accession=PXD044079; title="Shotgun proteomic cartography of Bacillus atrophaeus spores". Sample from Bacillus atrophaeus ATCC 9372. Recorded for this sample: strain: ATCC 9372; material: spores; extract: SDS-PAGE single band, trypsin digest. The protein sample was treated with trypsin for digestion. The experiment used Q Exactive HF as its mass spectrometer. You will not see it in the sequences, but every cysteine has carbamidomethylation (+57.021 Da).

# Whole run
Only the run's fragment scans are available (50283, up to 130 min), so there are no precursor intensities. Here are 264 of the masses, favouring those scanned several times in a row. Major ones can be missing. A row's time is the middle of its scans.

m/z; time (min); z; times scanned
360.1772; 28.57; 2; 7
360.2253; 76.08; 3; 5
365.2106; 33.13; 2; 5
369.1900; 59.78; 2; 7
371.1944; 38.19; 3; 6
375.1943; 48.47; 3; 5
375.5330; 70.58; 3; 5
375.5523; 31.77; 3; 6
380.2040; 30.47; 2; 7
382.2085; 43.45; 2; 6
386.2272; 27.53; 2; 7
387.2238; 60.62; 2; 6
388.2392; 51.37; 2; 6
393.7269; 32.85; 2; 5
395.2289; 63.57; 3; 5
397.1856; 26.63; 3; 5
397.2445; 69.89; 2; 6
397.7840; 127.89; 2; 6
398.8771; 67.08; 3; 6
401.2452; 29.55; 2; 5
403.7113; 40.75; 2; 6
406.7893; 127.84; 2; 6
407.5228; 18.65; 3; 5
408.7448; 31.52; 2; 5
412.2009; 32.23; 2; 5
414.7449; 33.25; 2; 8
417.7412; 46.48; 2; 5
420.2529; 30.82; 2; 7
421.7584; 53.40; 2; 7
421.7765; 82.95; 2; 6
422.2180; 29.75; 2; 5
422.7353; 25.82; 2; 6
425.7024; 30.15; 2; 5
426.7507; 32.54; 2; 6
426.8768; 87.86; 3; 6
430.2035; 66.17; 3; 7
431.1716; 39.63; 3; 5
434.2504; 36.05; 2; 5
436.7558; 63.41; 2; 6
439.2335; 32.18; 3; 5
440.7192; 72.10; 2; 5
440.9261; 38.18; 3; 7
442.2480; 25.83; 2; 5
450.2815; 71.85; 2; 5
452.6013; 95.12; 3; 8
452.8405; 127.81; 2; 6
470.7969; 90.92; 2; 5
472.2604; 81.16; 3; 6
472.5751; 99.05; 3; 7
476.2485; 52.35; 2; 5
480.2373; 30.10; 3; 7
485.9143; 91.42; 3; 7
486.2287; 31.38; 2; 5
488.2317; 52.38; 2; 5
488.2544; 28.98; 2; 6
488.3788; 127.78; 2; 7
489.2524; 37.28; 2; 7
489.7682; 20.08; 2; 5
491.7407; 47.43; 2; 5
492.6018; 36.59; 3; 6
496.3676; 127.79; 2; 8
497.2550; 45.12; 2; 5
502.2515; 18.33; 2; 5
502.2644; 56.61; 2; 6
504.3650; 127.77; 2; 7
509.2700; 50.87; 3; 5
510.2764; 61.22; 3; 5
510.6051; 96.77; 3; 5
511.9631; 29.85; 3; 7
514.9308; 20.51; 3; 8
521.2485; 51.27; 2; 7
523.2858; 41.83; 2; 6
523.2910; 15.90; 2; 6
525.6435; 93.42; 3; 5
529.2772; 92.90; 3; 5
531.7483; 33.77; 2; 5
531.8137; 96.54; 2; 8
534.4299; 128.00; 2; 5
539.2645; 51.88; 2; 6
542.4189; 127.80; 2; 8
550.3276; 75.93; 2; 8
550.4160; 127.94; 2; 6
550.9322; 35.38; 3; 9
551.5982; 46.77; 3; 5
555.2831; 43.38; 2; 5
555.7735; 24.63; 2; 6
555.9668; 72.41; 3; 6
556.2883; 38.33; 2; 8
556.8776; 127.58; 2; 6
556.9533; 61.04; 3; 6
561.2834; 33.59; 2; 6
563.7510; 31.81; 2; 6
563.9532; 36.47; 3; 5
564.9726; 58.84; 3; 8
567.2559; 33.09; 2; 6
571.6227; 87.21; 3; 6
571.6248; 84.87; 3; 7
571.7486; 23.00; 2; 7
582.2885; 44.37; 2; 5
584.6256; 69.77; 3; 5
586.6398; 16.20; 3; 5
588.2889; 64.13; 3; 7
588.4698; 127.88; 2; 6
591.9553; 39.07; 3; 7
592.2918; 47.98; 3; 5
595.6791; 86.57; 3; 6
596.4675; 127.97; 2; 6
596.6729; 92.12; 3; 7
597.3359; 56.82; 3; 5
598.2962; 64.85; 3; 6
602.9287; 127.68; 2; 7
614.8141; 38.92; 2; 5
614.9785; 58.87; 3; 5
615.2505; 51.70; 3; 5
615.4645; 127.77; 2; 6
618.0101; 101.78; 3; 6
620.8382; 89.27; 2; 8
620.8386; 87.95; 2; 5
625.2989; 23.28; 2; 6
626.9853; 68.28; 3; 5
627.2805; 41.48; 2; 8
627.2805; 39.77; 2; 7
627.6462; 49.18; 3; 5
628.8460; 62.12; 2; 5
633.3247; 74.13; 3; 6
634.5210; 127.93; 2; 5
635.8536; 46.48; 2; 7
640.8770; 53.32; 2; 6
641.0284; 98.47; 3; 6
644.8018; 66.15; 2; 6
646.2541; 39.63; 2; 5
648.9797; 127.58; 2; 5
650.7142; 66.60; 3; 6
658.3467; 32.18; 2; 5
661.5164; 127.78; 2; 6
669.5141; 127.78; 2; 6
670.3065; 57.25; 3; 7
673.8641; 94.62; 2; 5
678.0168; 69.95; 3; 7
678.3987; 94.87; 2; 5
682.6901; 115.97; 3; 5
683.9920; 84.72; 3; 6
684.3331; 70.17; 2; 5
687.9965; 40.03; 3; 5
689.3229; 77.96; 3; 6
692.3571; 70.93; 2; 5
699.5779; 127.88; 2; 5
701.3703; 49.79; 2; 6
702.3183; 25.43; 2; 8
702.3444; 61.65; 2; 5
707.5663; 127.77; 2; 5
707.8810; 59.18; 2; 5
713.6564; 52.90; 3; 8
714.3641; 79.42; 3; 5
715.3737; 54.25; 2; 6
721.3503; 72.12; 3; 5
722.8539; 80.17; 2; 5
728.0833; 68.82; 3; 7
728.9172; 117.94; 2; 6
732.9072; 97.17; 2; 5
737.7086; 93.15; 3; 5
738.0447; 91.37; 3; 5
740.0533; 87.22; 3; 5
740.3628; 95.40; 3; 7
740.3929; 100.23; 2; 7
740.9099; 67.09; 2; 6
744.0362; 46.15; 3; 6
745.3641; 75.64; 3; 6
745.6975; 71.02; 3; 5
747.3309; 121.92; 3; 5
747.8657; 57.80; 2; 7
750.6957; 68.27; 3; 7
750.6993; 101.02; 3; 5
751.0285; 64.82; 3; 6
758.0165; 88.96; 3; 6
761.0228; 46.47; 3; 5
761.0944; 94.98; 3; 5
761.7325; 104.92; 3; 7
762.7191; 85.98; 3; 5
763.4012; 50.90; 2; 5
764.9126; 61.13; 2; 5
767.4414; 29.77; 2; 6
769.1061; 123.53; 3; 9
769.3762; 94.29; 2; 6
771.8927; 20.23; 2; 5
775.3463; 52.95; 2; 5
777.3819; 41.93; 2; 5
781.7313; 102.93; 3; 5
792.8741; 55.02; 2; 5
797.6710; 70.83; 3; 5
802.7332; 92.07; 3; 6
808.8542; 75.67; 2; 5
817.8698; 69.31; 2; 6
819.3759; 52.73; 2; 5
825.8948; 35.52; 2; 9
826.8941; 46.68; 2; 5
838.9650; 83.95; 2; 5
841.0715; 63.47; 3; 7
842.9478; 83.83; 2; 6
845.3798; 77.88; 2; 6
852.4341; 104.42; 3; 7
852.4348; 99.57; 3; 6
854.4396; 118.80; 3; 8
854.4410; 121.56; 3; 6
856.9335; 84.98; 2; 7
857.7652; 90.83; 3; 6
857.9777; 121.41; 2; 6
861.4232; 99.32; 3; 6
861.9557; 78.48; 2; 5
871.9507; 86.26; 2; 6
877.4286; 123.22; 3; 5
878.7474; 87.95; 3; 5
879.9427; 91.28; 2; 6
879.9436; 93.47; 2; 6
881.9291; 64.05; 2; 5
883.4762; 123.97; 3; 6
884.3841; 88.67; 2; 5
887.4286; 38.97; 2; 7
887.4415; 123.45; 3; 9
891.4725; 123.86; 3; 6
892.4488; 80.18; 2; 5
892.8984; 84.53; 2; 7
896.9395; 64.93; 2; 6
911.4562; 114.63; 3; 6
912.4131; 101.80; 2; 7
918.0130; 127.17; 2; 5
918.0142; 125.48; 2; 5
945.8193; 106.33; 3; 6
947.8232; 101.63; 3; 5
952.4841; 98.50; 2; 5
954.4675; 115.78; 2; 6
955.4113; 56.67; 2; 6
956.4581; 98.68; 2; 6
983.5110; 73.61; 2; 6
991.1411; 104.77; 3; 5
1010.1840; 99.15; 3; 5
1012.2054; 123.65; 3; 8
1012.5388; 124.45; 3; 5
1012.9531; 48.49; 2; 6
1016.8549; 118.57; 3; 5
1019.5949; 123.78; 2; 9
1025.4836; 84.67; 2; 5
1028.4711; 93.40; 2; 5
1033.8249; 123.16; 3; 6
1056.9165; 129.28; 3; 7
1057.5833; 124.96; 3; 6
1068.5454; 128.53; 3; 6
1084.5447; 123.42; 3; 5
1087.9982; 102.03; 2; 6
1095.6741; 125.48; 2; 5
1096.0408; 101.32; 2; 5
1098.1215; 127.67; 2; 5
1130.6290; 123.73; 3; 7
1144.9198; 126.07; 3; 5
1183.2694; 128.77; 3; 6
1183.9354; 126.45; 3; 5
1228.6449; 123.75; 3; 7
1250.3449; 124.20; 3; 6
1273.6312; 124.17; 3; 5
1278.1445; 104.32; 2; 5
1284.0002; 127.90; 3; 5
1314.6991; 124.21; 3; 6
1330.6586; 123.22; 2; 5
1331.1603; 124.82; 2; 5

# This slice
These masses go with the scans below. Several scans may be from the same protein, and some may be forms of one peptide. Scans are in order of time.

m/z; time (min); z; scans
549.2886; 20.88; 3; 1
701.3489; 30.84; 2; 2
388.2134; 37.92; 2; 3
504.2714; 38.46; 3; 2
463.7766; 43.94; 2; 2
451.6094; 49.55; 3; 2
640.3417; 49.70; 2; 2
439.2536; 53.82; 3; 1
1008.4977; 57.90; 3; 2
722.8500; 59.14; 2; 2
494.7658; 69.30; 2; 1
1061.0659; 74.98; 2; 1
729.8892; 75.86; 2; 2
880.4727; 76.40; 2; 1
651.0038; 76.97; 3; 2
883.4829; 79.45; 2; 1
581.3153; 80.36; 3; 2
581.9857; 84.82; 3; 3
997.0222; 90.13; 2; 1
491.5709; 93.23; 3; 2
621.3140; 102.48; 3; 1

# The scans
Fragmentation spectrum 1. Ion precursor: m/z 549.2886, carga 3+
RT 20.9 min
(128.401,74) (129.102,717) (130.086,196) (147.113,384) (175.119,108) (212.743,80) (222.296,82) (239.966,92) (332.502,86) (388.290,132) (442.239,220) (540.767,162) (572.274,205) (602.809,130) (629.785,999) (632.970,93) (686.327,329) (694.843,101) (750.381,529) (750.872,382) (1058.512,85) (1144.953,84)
Match: unassigned

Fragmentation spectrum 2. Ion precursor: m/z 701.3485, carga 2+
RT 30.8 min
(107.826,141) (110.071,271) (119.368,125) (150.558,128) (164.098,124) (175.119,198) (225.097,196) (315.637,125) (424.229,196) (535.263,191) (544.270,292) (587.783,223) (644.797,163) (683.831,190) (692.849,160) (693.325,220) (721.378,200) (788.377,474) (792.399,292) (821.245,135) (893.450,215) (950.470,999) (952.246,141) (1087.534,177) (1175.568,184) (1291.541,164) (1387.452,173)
Match: LNSHGTAMSNTLR - 99%
Fragment ions: imm. H at 110.071 | y1 at 175.119 | internal-SH at 225.097 | y10-H2O^2 at 535.263 | y10^2 at 544.270 | y11^2 at 587.783 | y12^2 at 644.797 | p-NH3^2 at 692.849 | y6 at 721.378 | y7 at 792.399 | y8 at 893.450 | y9 at 950.470 | y10 at 1087.534

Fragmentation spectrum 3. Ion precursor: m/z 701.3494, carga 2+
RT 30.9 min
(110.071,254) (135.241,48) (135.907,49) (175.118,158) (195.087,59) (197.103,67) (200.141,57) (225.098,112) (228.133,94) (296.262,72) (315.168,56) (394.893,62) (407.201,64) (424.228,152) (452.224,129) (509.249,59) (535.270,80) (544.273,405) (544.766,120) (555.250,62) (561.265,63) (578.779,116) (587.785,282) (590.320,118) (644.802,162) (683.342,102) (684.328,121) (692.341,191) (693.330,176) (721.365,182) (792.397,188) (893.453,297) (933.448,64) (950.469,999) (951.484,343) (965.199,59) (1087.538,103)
Same precursor as scan 2 and at about the same time. Shared peaks include scan 2's y6, y7, y8, y9, y10, y10^2, y11^2 and y12^2.
Match: LNSHGTAMSNTLR - 99%
Fragment ions: imm. H at 110.071 | y1 at 175.118 | internal-HG at 195.087 | internal-SH-CO at 197.103 | a2 at 200.141 | internal-SH at 225.098 | b2 at 228.133 | b3 at 315.168 | a4 at 424.228 | b4 at 452.224 | b5 at 509.249 | y10-H2O^2 at 535.270 | y10^2 at 544.273 | y11-H2O^2 at 578.779 | y11^2 at 587.785 | y5 at 590.320 | y12^2 at 644.802 | p-H2O^2 at 692.341 | y6 at 721.365 | y7 at 792.397 | y8 at 893.453 | y9-NH3 at 933.448 | y9 at 950.469 | y10 at 1087.538

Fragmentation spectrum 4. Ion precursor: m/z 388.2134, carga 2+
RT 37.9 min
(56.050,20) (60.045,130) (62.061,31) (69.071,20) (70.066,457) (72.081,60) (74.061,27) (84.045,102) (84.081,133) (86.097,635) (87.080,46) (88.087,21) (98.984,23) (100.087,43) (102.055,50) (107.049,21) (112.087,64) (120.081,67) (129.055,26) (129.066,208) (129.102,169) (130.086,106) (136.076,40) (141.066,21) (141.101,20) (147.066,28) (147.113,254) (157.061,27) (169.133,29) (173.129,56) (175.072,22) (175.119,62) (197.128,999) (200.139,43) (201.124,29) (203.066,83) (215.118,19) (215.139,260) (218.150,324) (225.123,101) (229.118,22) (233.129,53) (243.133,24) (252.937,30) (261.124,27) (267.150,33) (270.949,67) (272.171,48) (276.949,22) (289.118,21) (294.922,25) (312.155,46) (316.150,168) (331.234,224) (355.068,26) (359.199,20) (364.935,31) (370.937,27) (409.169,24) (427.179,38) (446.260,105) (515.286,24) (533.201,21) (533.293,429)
Match: EISDLAK - 99%
Fragment ions: imm. S at 60.045 | imm. E-H2O at 84.045 | imm. K-NH3 at 84.081 | imm. L/I at 86.097 | a1 at 102.055 | y1-H2O at 129.102 | y1-NH3 at 130.086 | y1 at 147.113 | internal-SD-CO at 175.072 | y2-H2O at 200.139 | y2-NH3 at 201.124 | internal-SD at 203.066 | y4-NH3^2 at 215.118 | a2 at 215.139 | y2 at 218.150 | b2-H2O at 225.123 | internal-DL at 229.118 | b2 at 243.133 | y5^2 at 267.150 | b3-H2O at 312.155 | internal-ISD at 316.150 | y3 at 331.234 | b4-H2O at 427.179 | y4 at 446.260 | y5-H2O at 515.286 | y5 at 533.293

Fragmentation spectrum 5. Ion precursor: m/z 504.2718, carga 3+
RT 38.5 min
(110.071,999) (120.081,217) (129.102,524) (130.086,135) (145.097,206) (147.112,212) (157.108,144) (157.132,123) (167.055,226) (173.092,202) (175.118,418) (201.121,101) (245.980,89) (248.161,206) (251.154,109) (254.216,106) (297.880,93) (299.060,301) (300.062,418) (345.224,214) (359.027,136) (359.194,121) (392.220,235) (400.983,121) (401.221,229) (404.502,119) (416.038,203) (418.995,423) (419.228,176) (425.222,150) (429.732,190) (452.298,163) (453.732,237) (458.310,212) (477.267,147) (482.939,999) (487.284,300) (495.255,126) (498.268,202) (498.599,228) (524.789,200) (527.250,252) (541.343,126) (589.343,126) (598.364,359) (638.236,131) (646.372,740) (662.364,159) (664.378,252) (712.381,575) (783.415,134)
Match: RPVVMEHGM[Oxidation]IAVR - 85%; else RPVVM[Oxidation]EHGMIAVR - 15%
Positional isomers that this scan does not fully resolve.
Fragment ions for the leading candidate: imm. H at 110.071 | y1-H2O at 157.108 | y1 at 175.118 | y3 at 345.224 | b7^2 at 425.222 | b4 at 452.298 | b8^2 at 453.732 | y4 at 458.310 | p-CH4SO^3 at 482.939 | p-H2O^3 at 498.268 | p-NH3^3 at 498.599 | b9^2 at 527.250 | y5-CH4SO at 541.343 | y6-CH4SO at 598.364 | y6 at 662.364 | b6 at 712.381

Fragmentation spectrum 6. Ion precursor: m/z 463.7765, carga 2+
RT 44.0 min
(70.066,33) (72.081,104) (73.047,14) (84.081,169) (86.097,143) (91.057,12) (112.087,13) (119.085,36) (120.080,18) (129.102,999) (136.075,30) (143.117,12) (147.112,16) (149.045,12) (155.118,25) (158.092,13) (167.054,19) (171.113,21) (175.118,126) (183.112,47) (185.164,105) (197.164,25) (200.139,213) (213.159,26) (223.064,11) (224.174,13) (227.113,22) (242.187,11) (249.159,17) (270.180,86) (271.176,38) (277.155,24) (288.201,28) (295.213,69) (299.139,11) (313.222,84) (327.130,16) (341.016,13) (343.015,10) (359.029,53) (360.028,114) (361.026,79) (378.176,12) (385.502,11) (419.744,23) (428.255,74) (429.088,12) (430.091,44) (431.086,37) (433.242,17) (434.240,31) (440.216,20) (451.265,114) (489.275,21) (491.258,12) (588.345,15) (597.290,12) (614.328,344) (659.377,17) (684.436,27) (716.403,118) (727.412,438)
Match: AKLYYLR - 99%
Fragment ions: imm. K-NH3 at 84.081 | imm. L/I at 86.097 | imm. R-NH3 at 112.087 | imm. Y at 136.075 | y1-NH3 at 158.092 | y1 at 175.118 | b2-NH3 at 183.112 | b2 at 200.139 | internal-KL at 242.187 | internal-LY-CO at 249.159 | y2-NH3 at 271.176 | internal-LY at 277.155 | y2 at 288.201 | b3-H2O at 295.213 | b3 at 313.222 | y6-NH3^2 at 419.744 | y6^2 at 428.255 | y3-NH3 at 434.240 | internal-LYY at 440.216 | y3 at 451.265 | y4 at 614.328 | y5 at 727.412

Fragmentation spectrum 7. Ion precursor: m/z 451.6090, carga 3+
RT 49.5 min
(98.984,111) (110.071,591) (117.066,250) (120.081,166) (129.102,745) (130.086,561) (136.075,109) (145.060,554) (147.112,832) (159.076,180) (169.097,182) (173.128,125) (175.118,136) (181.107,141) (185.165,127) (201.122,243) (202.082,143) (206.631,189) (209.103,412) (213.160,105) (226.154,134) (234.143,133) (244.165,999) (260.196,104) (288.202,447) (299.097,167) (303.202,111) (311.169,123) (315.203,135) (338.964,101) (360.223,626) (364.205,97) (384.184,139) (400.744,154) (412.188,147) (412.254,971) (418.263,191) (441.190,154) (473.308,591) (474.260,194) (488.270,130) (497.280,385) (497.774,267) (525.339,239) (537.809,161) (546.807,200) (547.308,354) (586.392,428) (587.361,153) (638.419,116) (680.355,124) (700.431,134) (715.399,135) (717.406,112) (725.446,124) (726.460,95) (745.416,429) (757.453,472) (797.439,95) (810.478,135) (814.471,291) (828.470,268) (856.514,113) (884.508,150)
Match: KKEELSLLPAPK - 99%
Fragment ions: b2^2 at 129.102 | y1-NH3 at 130.086 | y1 at 147.112 | y4^2 at 206.631 | y2-H2O at 226.154 | y2 at 244.165 | y3 at 315.203 | y4 at 412.254 | y5 at 525.339 | y6 at 638.419 | b6 at 715.399 | y7 at 725.446 | b7-H2O at 810.478 | b7 at 828.470

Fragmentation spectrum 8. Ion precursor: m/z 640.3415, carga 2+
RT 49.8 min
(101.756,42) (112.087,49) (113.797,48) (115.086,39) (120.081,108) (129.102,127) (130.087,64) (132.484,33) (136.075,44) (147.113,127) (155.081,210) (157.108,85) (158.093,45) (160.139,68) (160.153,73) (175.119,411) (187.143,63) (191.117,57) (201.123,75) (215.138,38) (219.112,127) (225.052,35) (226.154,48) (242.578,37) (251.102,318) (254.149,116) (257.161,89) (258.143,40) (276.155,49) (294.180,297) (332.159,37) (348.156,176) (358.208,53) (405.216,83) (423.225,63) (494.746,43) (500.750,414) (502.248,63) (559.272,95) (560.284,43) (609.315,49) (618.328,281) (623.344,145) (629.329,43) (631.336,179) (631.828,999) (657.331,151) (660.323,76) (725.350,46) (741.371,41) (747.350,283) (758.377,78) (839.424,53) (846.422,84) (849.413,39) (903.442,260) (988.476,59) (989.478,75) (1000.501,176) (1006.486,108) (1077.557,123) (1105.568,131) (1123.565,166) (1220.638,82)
Match: RGGGISETFTVR - 99%
Fragment ions: imm. R-NH3 at 112.087 | imm. F at 120.081 | y1-H2O at 157.108 | y1-NH3 at 158.093 | y1 at 175.119 | y2-NH3 at 257.161 | internal-GIS at 258.143 | y3-NH3 at 358.208 | b10-H2O^2 at 494.746 | y5 at 623.344 | p-H2O^2 at 631.336 | p-NH3^2 at 631.828 | b7 at 657.331 | b8 at 758.377 | y7 at 839.424 | b10-H2O at 988.476 | b10-NH3 at 989.478 | b10 at 1006.486 | b11 at 1105.568 | y11 at 1123.565

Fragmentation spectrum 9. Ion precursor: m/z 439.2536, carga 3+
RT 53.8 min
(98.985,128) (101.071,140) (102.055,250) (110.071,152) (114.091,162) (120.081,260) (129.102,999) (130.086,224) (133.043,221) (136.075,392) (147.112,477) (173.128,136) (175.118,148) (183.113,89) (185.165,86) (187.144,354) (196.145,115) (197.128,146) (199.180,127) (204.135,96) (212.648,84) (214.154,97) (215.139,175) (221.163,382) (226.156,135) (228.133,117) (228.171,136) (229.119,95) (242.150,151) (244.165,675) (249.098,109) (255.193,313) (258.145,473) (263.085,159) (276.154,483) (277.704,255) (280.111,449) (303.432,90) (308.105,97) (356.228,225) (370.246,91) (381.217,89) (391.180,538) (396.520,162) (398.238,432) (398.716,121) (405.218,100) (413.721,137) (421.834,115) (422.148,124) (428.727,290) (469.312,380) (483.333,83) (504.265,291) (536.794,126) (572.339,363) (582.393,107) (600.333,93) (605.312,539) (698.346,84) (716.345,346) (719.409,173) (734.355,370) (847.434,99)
Match: VKQILETIDEK - 99%
Fragment ions: imm. Q at 101.071 | imm. E at 102.055 | y1-H2O at 129.102 | y1-NH3 at 130.086 | y1 at 147.112 | b4-H2O^2 at 226.156 | b2 at 228.171 | y2-H2O at 258.145 | y2 at 276.154 | b3 at 356.228 | internal-KQI at 370.246 | y3 at 391.180 | b4 at 469.312 | y4 at 504.265 | b5 at 582.393 | y10-NH3^2 at 600.333 | y5 at 605.312 | y6-H2O at 716.345 | y6 at 734.355 | y7 at 847.434

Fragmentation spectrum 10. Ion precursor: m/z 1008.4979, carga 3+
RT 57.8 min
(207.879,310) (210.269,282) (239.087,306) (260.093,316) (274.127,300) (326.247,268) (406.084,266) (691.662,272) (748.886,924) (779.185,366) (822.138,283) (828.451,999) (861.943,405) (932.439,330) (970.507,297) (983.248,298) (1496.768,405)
Match: IVDSGVQQQTNMPEPQTAEAAPQQAEKK - 60%
Fragment ions: y14^2 at 748.886 | y7 at 828.451 | y16^2 at 861.943 | y14 at 1496.768

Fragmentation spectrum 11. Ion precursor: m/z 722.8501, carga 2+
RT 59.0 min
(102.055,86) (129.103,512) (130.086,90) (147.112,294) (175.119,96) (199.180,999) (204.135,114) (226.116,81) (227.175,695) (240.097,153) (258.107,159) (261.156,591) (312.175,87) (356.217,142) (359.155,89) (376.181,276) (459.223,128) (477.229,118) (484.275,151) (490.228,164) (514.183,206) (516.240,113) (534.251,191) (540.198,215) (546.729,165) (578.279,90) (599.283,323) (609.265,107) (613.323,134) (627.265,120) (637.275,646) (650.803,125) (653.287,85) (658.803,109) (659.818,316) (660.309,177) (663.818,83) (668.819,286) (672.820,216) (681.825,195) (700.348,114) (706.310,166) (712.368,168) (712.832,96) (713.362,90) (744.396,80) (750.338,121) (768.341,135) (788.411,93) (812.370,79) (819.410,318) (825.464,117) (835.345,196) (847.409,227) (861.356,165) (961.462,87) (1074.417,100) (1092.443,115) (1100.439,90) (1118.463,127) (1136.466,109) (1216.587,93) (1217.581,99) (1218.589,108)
Match: none found

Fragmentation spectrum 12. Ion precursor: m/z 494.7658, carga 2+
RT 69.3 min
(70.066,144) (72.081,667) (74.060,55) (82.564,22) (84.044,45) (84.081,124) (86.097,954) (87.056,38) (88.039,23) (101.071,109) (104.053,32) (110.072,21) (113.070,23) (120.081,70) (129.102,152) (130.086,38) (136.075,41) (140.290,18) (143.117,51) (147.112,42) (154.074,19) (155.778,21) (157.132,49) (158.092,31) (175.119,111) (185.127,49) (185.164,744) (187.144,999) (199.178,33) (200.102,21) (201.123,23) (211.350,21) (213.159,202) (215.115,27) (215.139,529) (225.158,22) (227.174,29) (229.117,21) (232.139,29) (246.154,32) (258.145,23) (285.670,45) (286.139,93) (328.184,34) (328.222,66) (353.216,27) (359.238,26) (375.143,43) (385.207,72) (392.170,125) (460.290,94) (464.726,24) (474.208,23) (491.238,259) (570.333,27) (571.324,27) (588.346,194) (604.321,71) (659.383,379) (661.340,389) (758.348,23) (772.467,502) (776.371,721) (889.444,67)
Match: VLDGLVCGR - 99%
Fragment ions: imm. V at 72.081 | imm. L/I at 86.097 | imm. D at 88.039 | y1-NH3 at 158.092 | y1 at 175.119 | a2 at 185.164 | internal-LD-CO at 201.123 | b2 at 213.159 | y2-NH3 at 215.115 | internal-LD at 229.117 | y2 at 232.139 | internal-LDG at 286.139 | b3 at 328.184 | y3-NH3 at 375.143 | b4 at 385.207 | y3 at 392.170 | y4-NH3 at 474.208 | y4 at 491.238 | y5 at 604.321 | y6 at 661.340 | y7 at 776.371 | y8 at 889.444
Another precursor seems to contribute: TLLAQTLAR [z=2] - b2 at 215.139 | y2 at 246.154 | b3 at 328.222 | y3 at 359.238 | y5 at 588.346 | y6 at 659.383 | y7 at 772.467

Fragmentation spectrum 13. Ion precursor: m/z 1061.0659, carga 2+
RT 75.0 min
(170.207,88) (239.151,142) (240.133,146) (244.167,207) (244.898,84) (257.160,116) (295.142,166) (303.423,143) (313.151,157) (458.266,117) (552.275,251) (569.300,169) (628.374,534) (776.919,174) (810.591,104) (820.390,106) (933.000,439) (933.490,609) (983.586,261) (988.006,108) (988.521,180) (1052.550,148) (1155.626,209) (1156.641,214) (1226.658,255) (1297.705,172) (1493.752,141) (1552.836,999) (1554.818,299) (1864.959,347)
Match: KQPSQPASAAGDIEIPVTGVR - 90%
Fragment ions: b2-H2O at 239.151 | b2-NH3 at 240.133 | b2 at 257.160 | internal-QPS at 313.151 | b5-NH3 at 552.275 | b5 at 569.300 | y6 at 628.374 | y16^2 at 776.919 | y19^2 at 933.000 | y9 at 983.586 | y20-H2O^2 at 988.006 | y20-NH3^2 at 988.521 | p-NH3^2 at 1052.550 | y11 at 1155.626 | y12 at 1226.658 | y13 at 1297.705 | b15 at 1493.752 | y16 at 1552.836 | y19 at 1864.959

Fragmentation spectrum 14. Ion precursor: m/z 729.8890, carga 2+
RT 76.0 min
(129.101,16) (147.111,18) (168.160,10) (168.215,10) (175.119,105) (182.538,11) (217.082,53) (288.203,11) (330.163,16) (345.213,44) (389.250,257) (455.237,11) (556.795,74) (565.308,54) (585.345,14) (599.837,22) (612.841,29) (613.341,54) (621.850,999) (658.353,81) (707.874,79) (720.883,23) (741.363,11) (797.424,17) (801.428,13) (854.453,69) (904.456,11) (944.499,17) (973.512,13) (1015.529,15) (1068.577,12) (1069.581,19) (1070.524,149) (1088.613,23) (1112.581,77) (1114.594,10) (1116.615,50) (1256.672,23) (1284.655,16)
Match: TDLPAFRPGDTLR - 99%
Fragment ions: y1 at 175.119 | b2 at 217.082 | y2 at 288.203 | b3 at 330.163 | y3 at 389.250 | y10-NH3^2 at 556.795 | y10^2 at 565.308 | y11-H2O^2 at 612.841 | y11-NH3^2 at 613.341 | y11^2 at 621.850 | y6 at 658.353 | p-H2O^2 at 720.883 | y7-NH3 at 797.424 | b7 at 801.428 | y8-NH3 at 944.499 | y9-NH3 at 1015.529 | b10 at 1070.524 | y10-NH3 at 1112.581 | b12 at 1284.655

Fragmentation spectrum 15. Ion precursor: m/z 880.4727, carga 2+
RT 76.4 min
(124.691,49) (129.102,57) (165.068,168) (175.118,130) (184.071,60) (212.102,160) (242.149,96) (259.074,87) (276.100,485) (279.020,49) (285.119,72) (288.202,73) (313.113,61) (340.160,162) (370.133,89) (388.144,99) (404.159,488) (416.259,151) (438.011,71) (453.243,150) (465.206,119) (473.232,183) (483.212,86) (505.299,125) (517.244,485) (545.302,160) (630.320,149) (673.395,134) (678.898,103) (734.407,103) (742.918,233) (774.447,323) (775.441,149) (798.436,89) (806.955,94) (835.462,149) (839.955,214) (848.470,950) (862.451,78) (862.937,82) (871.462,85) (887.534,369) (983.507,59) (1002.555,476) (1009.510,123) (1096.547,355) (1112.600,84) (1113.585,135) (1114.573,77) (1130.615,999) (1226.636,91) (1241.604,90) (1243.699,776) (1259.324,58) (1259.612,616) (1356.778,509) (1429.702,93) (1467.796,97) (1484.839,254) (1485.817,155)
Match: M[Oxidation]QQLIQDITKEQLR - 99%
Fragment ions: y1 at 175.118 | b2-CH4SO at 212.102 | internal-QL at 242.149 | b2-NH3 at 259.074 | b2 at 276.100 | y2 at 288.202 | b3-CH4SO at 340.160 | b3 at 404.159 | y3 at 416.259 | b4-CH4SO at 453.243 | b4 at 517.244 | y4 at 545.302 | b5 at 630.320 | y5 at 673.395 | y11^2 at 678.898 | y12-NH3^2 at 734.407 | y12^2 at 742.918 | y6 at 774.447 | y13-NH3^2 at 798.436 | y13^2 at 806.955 | p-CH4SO^2 at 848.470 | p-H2O^2 at 871.462 | y7 at 887.534 | y8 at 1002.555 | y9-H2O at 1112.600 | y9-NH3 at 1113.585 | y9 at 1130.615 | y10 at 1243.699 | y11 at 1356.778 | y12-NH3 at 1467.796 | y12 at 1484.839
Another precursor seems to contribute: GGSEGIYSFELDTEKK [z=2] - b5 at 388.144 | y4 at 505.299 | y7 at 862.451 | y9 at 1096.547 | y10 at 1259.612

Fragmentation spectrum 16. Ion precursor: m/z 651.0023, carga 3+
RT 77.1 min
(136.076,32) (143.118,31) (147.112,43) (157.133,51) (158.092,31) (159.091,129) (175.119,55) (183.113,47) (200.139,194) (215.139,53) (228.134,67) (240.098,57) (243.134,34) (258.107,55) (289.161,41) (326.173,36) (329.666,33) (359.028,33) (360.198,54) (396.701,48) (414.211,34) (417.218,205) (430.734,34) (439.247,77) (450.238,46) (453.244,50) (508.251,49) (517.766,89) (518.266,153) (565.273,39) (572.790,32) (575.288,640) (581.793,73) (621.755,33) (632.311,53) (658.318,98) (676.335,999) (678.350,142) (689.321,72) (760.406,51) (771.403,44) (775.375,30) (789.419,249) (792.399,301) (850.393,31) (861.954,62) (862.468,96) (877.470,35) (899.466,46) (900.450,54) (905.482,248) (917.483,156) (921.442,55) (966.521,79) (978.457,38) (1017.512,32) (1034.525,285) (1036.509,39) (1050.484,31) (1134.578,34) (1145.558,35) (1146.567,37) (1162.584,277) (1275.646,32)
Match: LAGEHGINLEQITGTGAGGR - 99%
Fragment ions: a2 at 157.133 | y1-NH3 at 158.092 | y1 at 175.119 | internal-IN-CO at 200.139 | internal-IT at 215.139 | internal-IN at 228.134 | internal-EQ-H2O at 240.098 | internal-LE at 243.134 | internal-EQ at 258.107 | y3 at 289.161 | y8-H2O^2 at 329.666 | y4 at 360.198 | b8^2 at 396.701 | y5 at 417.218 | y10-H2O^2 at 450.238 | b9^2 at 453.244 | b5 at 508.251 | b10^2 at 517.766 | y6 at 518.266 | b6 at 565.273 | b11-H2O^2 at 572.790 | y7 at 575.288 | b11^2 at 581.793 | y8-H2O at 658.318 | y8 at 676.335 | b7 at 678.350 | y9-H2O at 771.403 | b8-NH3 at 775.375 | y9 at 789.419 | b8 at 792.399 | y10-H2O at 899.466 | y10-NH3 at 900.450 | b9 at 905.482 | y10 at 917.483 | b10 at 1034.525 | b11-NH3 at 1145.558 | b11-NH3 13C at 1146.567 | b11 at 1162.584

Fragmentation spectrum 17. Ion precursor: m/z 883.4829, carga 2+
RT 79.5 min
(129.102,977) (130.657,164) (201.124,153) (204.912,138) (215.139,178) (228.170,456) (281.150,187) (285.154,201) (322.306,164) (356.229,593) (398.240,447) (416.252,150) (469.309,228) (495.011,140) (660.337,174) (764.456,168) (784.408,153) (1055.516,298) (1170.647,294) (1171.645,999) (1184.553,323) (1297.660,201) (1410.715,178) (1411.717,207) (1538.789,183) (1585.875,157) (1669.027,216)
Compared with scan 9, the neutral mass is about 450.21 Da heavier. Recurring here: scan 9's b2, b3 and b4. Shifted by that mass: scan 9's y5 to 1055.516 (y9 here), y6 to 1184.553 (y10 here), y7 to 1297.660 (y11 here).
Match: VKQILETIDEKTSVY - 90%
Fragment ions: internal-TI at 215.139 | b2 at 228.170 | y2 at 281.150 | b3 at 356.229 | b7-NH3^2 at 398.240 | internal-KTSV at 416.252 | b4 at 469.309 | y9 at 1055.516 | y10 at 1184.553 | y11 at 1297.660 | y12 at 1410.715 | y12 13C at 1411.717 | y13 at 1538.789

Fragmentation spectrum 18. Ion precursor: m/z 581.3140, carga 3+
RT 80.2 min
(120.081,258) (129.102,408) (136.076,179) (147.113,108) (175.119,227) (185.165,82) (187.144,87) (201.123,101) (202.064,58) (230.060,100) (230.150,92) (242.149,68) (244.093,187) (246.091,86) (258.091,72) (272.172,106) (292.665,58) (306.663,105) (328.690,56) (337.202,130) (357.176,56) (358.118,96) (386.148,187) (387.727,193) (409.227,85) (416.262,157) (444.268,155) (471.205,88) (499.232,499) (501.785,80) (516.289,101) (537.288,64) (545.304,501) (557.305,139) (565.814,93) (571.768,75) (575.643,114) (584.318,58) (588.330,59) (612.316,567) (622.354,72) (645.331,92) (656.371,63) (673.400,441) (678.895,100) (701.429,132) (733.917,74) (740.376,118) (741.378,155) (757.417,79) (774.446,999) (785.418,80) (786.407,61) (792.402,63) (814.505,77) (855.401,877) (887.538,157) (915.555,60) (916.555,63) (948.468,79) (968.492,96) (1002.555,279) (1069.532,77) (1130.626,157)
Match: no confident match

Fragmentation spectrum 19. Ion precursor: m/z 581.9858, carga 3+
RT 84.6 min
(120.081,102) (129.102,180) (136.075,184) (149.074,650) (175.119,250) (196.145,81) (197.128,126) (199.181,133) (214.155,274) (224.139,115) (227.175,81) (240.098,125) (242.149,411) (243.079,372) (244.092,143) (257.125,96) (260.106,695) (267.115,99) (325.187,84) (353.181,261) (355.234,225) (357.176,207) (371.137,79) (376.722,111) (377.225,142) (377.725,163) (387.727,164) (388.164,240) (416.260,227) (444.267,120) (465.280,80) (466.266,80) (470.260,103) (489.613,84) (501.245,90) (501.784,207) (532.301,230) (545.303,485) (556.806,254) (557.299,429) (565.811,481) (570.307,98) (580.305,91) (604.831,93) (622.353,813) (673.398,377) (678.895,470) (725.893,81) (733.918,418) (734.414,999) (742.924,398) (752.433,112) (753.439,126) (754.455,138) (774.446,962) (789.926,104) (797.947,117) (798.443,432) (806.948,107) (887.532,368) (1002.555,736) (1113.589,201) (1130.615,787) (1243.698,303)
Against scan 15, this peptide measures about 16.00 Da lighter. Recurring here: scan 15's y6, y7, y8, y9, y10, y11^2, y12^2 and y13^2. Shifted by that mass: that scan's b2 to 260.106, b3 to 388.164, b4 to 501.245.
Match: MQQLIQDITKEQLR - 99%
Fragment ions: y1 at 175.119 | internal-LI-CO at 199.181 | internal-QL-CO at 214.155 | internal-LI at 227.175 | internal-QL at 242.149 | b2-NH3 at 243.079 | internal-QD at 244.092 | internal-QQ at 257.125 | b2 at 260.106 | internal-QLI at 355.234 | internal-IQD at 357.176 | b3-NH3 at 371.137 | y6^2 at 387.727 | b3 at 388.164 | y3 at 416.260 | y7^2 at 444.267 | internal-LIQD at 470.260 | b4 at 501.245 | y8^2 at 501.784 | y4 at 545.303 | y9-H2O^2 at 556.806 | y9-NH3^2 at 557.299 | y9^2 at 565.811 | y10^2 at 622.353 | y5 at 673.398 | y11^2 at 678.895 | y12-H2O^2 at 733.918 | y12-NH3^2 at 734.414 | y12^2 at 742.924 | y6 at 774.446 | y13-H2O^2 at 797.947 | y13-NH3^2 at 798.443 | y13^2 at 806.948 | y7 at 887.532 | y8 at 1002.555 | y9-NH3 at 1113.589 | y9 at 1130.615 | y10 at 1243.698

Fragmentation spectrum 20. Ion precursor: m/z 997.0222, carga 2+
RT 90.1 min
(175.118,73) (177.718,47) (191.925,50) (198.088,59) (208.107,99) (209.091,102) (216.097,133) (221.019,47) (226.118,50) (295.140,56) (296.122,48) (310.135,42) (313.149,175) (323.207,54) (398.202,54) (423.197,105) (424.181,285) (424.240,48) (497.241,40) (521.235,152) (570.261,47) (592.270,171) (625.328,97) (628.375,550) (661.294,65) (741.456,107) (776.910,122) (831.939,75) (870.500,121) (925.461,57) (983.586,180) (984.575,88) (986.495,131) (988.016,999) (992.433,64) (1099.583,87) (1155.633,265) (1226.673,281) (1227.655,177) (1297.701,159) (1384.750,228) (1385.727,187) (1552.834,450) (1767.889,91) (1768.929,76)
Compared with scan 13, this peptide measures about 128.09 Da lighter. The peaks in common include that scan's y6, y9, y11, y12, y13, y16 and y16^2.
Match: QPSQPASAAGDIEIPVTGVR - 99%
Fragment ions: y1 at 175.118 | internal-SQ-H2O at 198.088 | b2-H2O at 208.107 | b2-NH3 at 209.091 | internal-SQ at 216.097 | b2 at 226.118 | b3-H2O at 295.140 | b3-NH3 at 296.122 | b3 at 313.149 | internal-PASAA at 398.202 | b4-H2O at 423.197 | b4-NH3 at 424.181 | b5-NH3 at 521.235 | b6-NH3 at 592.270 | y6 at 628.375 | y7 at 741.456 | y16^2 at 776.910 | y17-H2O^2 at 831.939 | y8 at 870.500 | y9 at 983.586 | p-H2O^2 at 988.016 | b11-H2O at 992.433 | y11 at 1155.633 | y12 at 1226.673 | y13 at 1297.701 | y14 at 1384.750 | y16 at 1552.834 | y18 at 1767.889

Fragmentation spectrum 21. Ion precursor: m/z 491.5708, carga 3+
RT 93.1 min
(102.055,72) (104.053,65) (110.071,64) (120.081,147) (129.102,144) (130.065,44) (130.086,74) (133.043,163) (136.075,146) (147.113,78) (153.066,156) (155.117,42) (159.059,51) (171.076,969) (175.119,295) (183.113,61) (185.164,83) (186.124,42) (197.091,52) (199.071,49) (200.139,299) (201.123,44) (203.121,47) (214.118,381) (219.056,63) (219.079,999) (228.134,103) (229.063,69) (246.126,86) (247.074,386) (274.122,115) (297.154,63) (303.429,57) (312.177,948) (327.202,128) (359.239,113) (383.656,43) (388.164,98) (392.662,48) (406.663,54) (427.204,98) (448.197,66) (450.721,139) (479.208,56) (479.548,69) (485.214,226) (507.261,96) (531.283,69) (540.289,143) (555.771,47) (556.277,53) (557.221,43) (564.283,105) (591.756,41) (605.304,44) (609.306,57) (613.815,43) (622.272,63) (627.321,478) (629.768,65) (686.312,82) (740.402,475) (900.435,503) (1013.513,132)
Match: DMVNLCLSLDHR - 99%
Fragment ions: imm. M at 104.053 | imm. H at 110.071 | imm. C(cam) at 133.043 | y1 at 175.119 | internal-LS-H2O at 183.113 | internal-VN-CO at 186.124 | internal-NL-CO at 200.139 | internal-LS at 201.123 | internal-VN at 214.118 | a2 at 219.079 | internal-NL at 228.134 | b2-H2O at 229.063 | internal-LC-CO at 246.126 | b2 at 247.074 | internal-LC at 274.122 | y2 at 312.177 | internal-VNL at 327.202 | internal-NLC at 388.164 | y3 at 427.204 | y7^2 at 450.721 | y8^2 at 507.261 | y4 at 540.289 | y9-NH3^2 at 555.771 | y9-NH3^2 13C at 556.277 | y9^2 at 564.283 | y10-NH3^2 at 605.304 | y5-H2O at 609.306 | y10^2 at 613.815 | y5 at 627.321 | y6 at 740.402 | y7 at 900.435 | y8 at 1013.513

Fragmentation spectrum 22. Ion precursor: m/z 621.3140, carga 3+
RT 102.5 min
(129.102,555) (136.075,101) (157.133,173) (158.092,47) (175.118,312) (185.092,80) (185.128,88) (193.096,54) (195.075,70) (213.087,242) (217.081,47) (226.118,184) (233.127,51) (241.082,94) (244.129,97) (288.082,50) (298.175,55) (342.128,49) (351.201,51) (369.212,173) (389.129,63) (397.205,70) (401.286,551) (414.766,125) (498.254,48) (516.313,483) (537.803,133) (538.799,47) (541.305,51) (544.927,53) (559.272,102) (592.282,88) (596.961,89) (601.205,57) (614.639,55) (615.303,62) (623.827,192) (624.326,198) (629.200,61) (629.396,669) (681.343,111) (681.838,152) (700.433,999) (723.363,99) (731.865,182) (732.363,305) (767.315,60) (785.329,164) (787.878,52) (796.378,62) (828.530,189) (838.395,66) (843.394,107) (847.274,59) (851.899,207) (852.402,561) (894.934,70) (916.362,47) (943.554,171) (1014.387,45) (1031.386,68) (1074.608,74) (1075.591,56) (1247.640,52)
Match: no peptide assigned

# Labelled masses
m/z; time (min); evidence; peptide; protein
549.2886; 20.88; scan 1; not assigned; -
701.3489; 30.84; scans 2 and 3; LNSHGTAMSNTLR; Exporter (A0ABM5LUN2)
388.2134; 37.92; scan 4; EISDLAK; Dihydrolipoamide acetyltransferase component of pyruvate dehydrogenase complex (A0ABM5LYI3)
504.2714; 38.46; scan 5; RPVVMEHGM[Oxidation]IAVR (site uncertain); Dihydrolipoamide acetyltransferase component of pyruvate dehydrogenase complex (A0ABM5LYI3)
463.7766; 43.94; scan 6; AKLYYLR; rplS
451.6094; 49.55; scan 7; KKEELSLLPAPK; Exporter (A0ABM5LUN2)
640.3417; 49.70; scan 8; RGGGISETFTVR; rplS
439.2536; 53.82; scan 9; VKQILETIDEK; Dihydrolipoamide acetyltransferase component of pyruvate dehydrogenase complex (A0ABM5LYI3)
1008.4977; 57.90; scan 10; IVDSGVQQQTNMPEPQTAEAAPQQAEKK (uncertain); Dihydrolipoamide acetyltransferase component of pyruvate dehydrogenase complex (A0ABM5LYI3), if the peptide is right
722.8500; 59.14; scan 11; not assigned; -
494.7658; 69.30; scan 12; VLDGLVCGR; Dihydrolipoamide acetyltransferase component of pyruvate dehydrogenase complex (A0ABM5LYI3)
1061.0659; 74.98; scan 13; KQPSQPASAAGDIEIPVTGVR; Dihydrolipoamide acetyltransferase component of pyruvate dehydrogenase complex (A0ABM5LYI3)
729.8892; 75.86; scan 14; TDLPAFRPGDTLR; rplS
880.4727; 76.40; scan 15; M[Oxidation]QQLIQDITKEQLR; rplS
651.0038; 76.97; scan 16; LAGEHGINLEQITGTGAGGR; Dihydrolipoamide acetyltransferase component of pyruvate dehydrogenase complex (A0ABM5LYI3)
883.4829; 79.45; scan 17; VKQILETIDEKTSVY; Dihydrolipoamide acetyltransferase component of pyruvate dehydrogenase complex (A0ABM5LYI3)
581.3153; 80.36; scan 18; not assigned; -
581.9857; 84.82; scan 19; MQQLIQDITKEQLR; rplS
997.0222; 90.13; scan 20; QPSQPASAAGDIEIPVTGVR; Dihydrolipoamide acetyltransferase component of pyruvate dehydrogenase complex (A0ABM5LYI3)
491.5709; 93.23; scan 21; DMVNLCLSLDHR; Dihydrolipoamide acetyltransferase component of pyruvate dehydrogenase complex (A0ABM5LYI3)
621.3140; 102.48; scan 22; not assigned; -

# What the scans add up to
- Scans 2, 3 and 7: 2 peptides of Exporter (BATR1942_02105, A0ABM5LUN2). These scans cover residues 393-405 and 520-531 of its 536 residues.
- Scans 4, 5, 9, 12, 13, 16, 17, 20 and 21: 9 peptides of Dihydrolipoamide acetyltransferase component of pyruvate dehydrogenase complex (BATR1942_10320, A0ABM5LYI3). These scans cover residues 124-143, 179-199, 312-318, 368-401 and 406-420 of its 420 residues. Scan 10 may belong here too.
- Scans 6, 8, 14, 15 and 19: 4 peptides of Large ribosomal subunit protein bL19 (rplS, A0ABM5LW99). These scans cover residues 1-27, 51-62 and 95-101 of its 115 residues.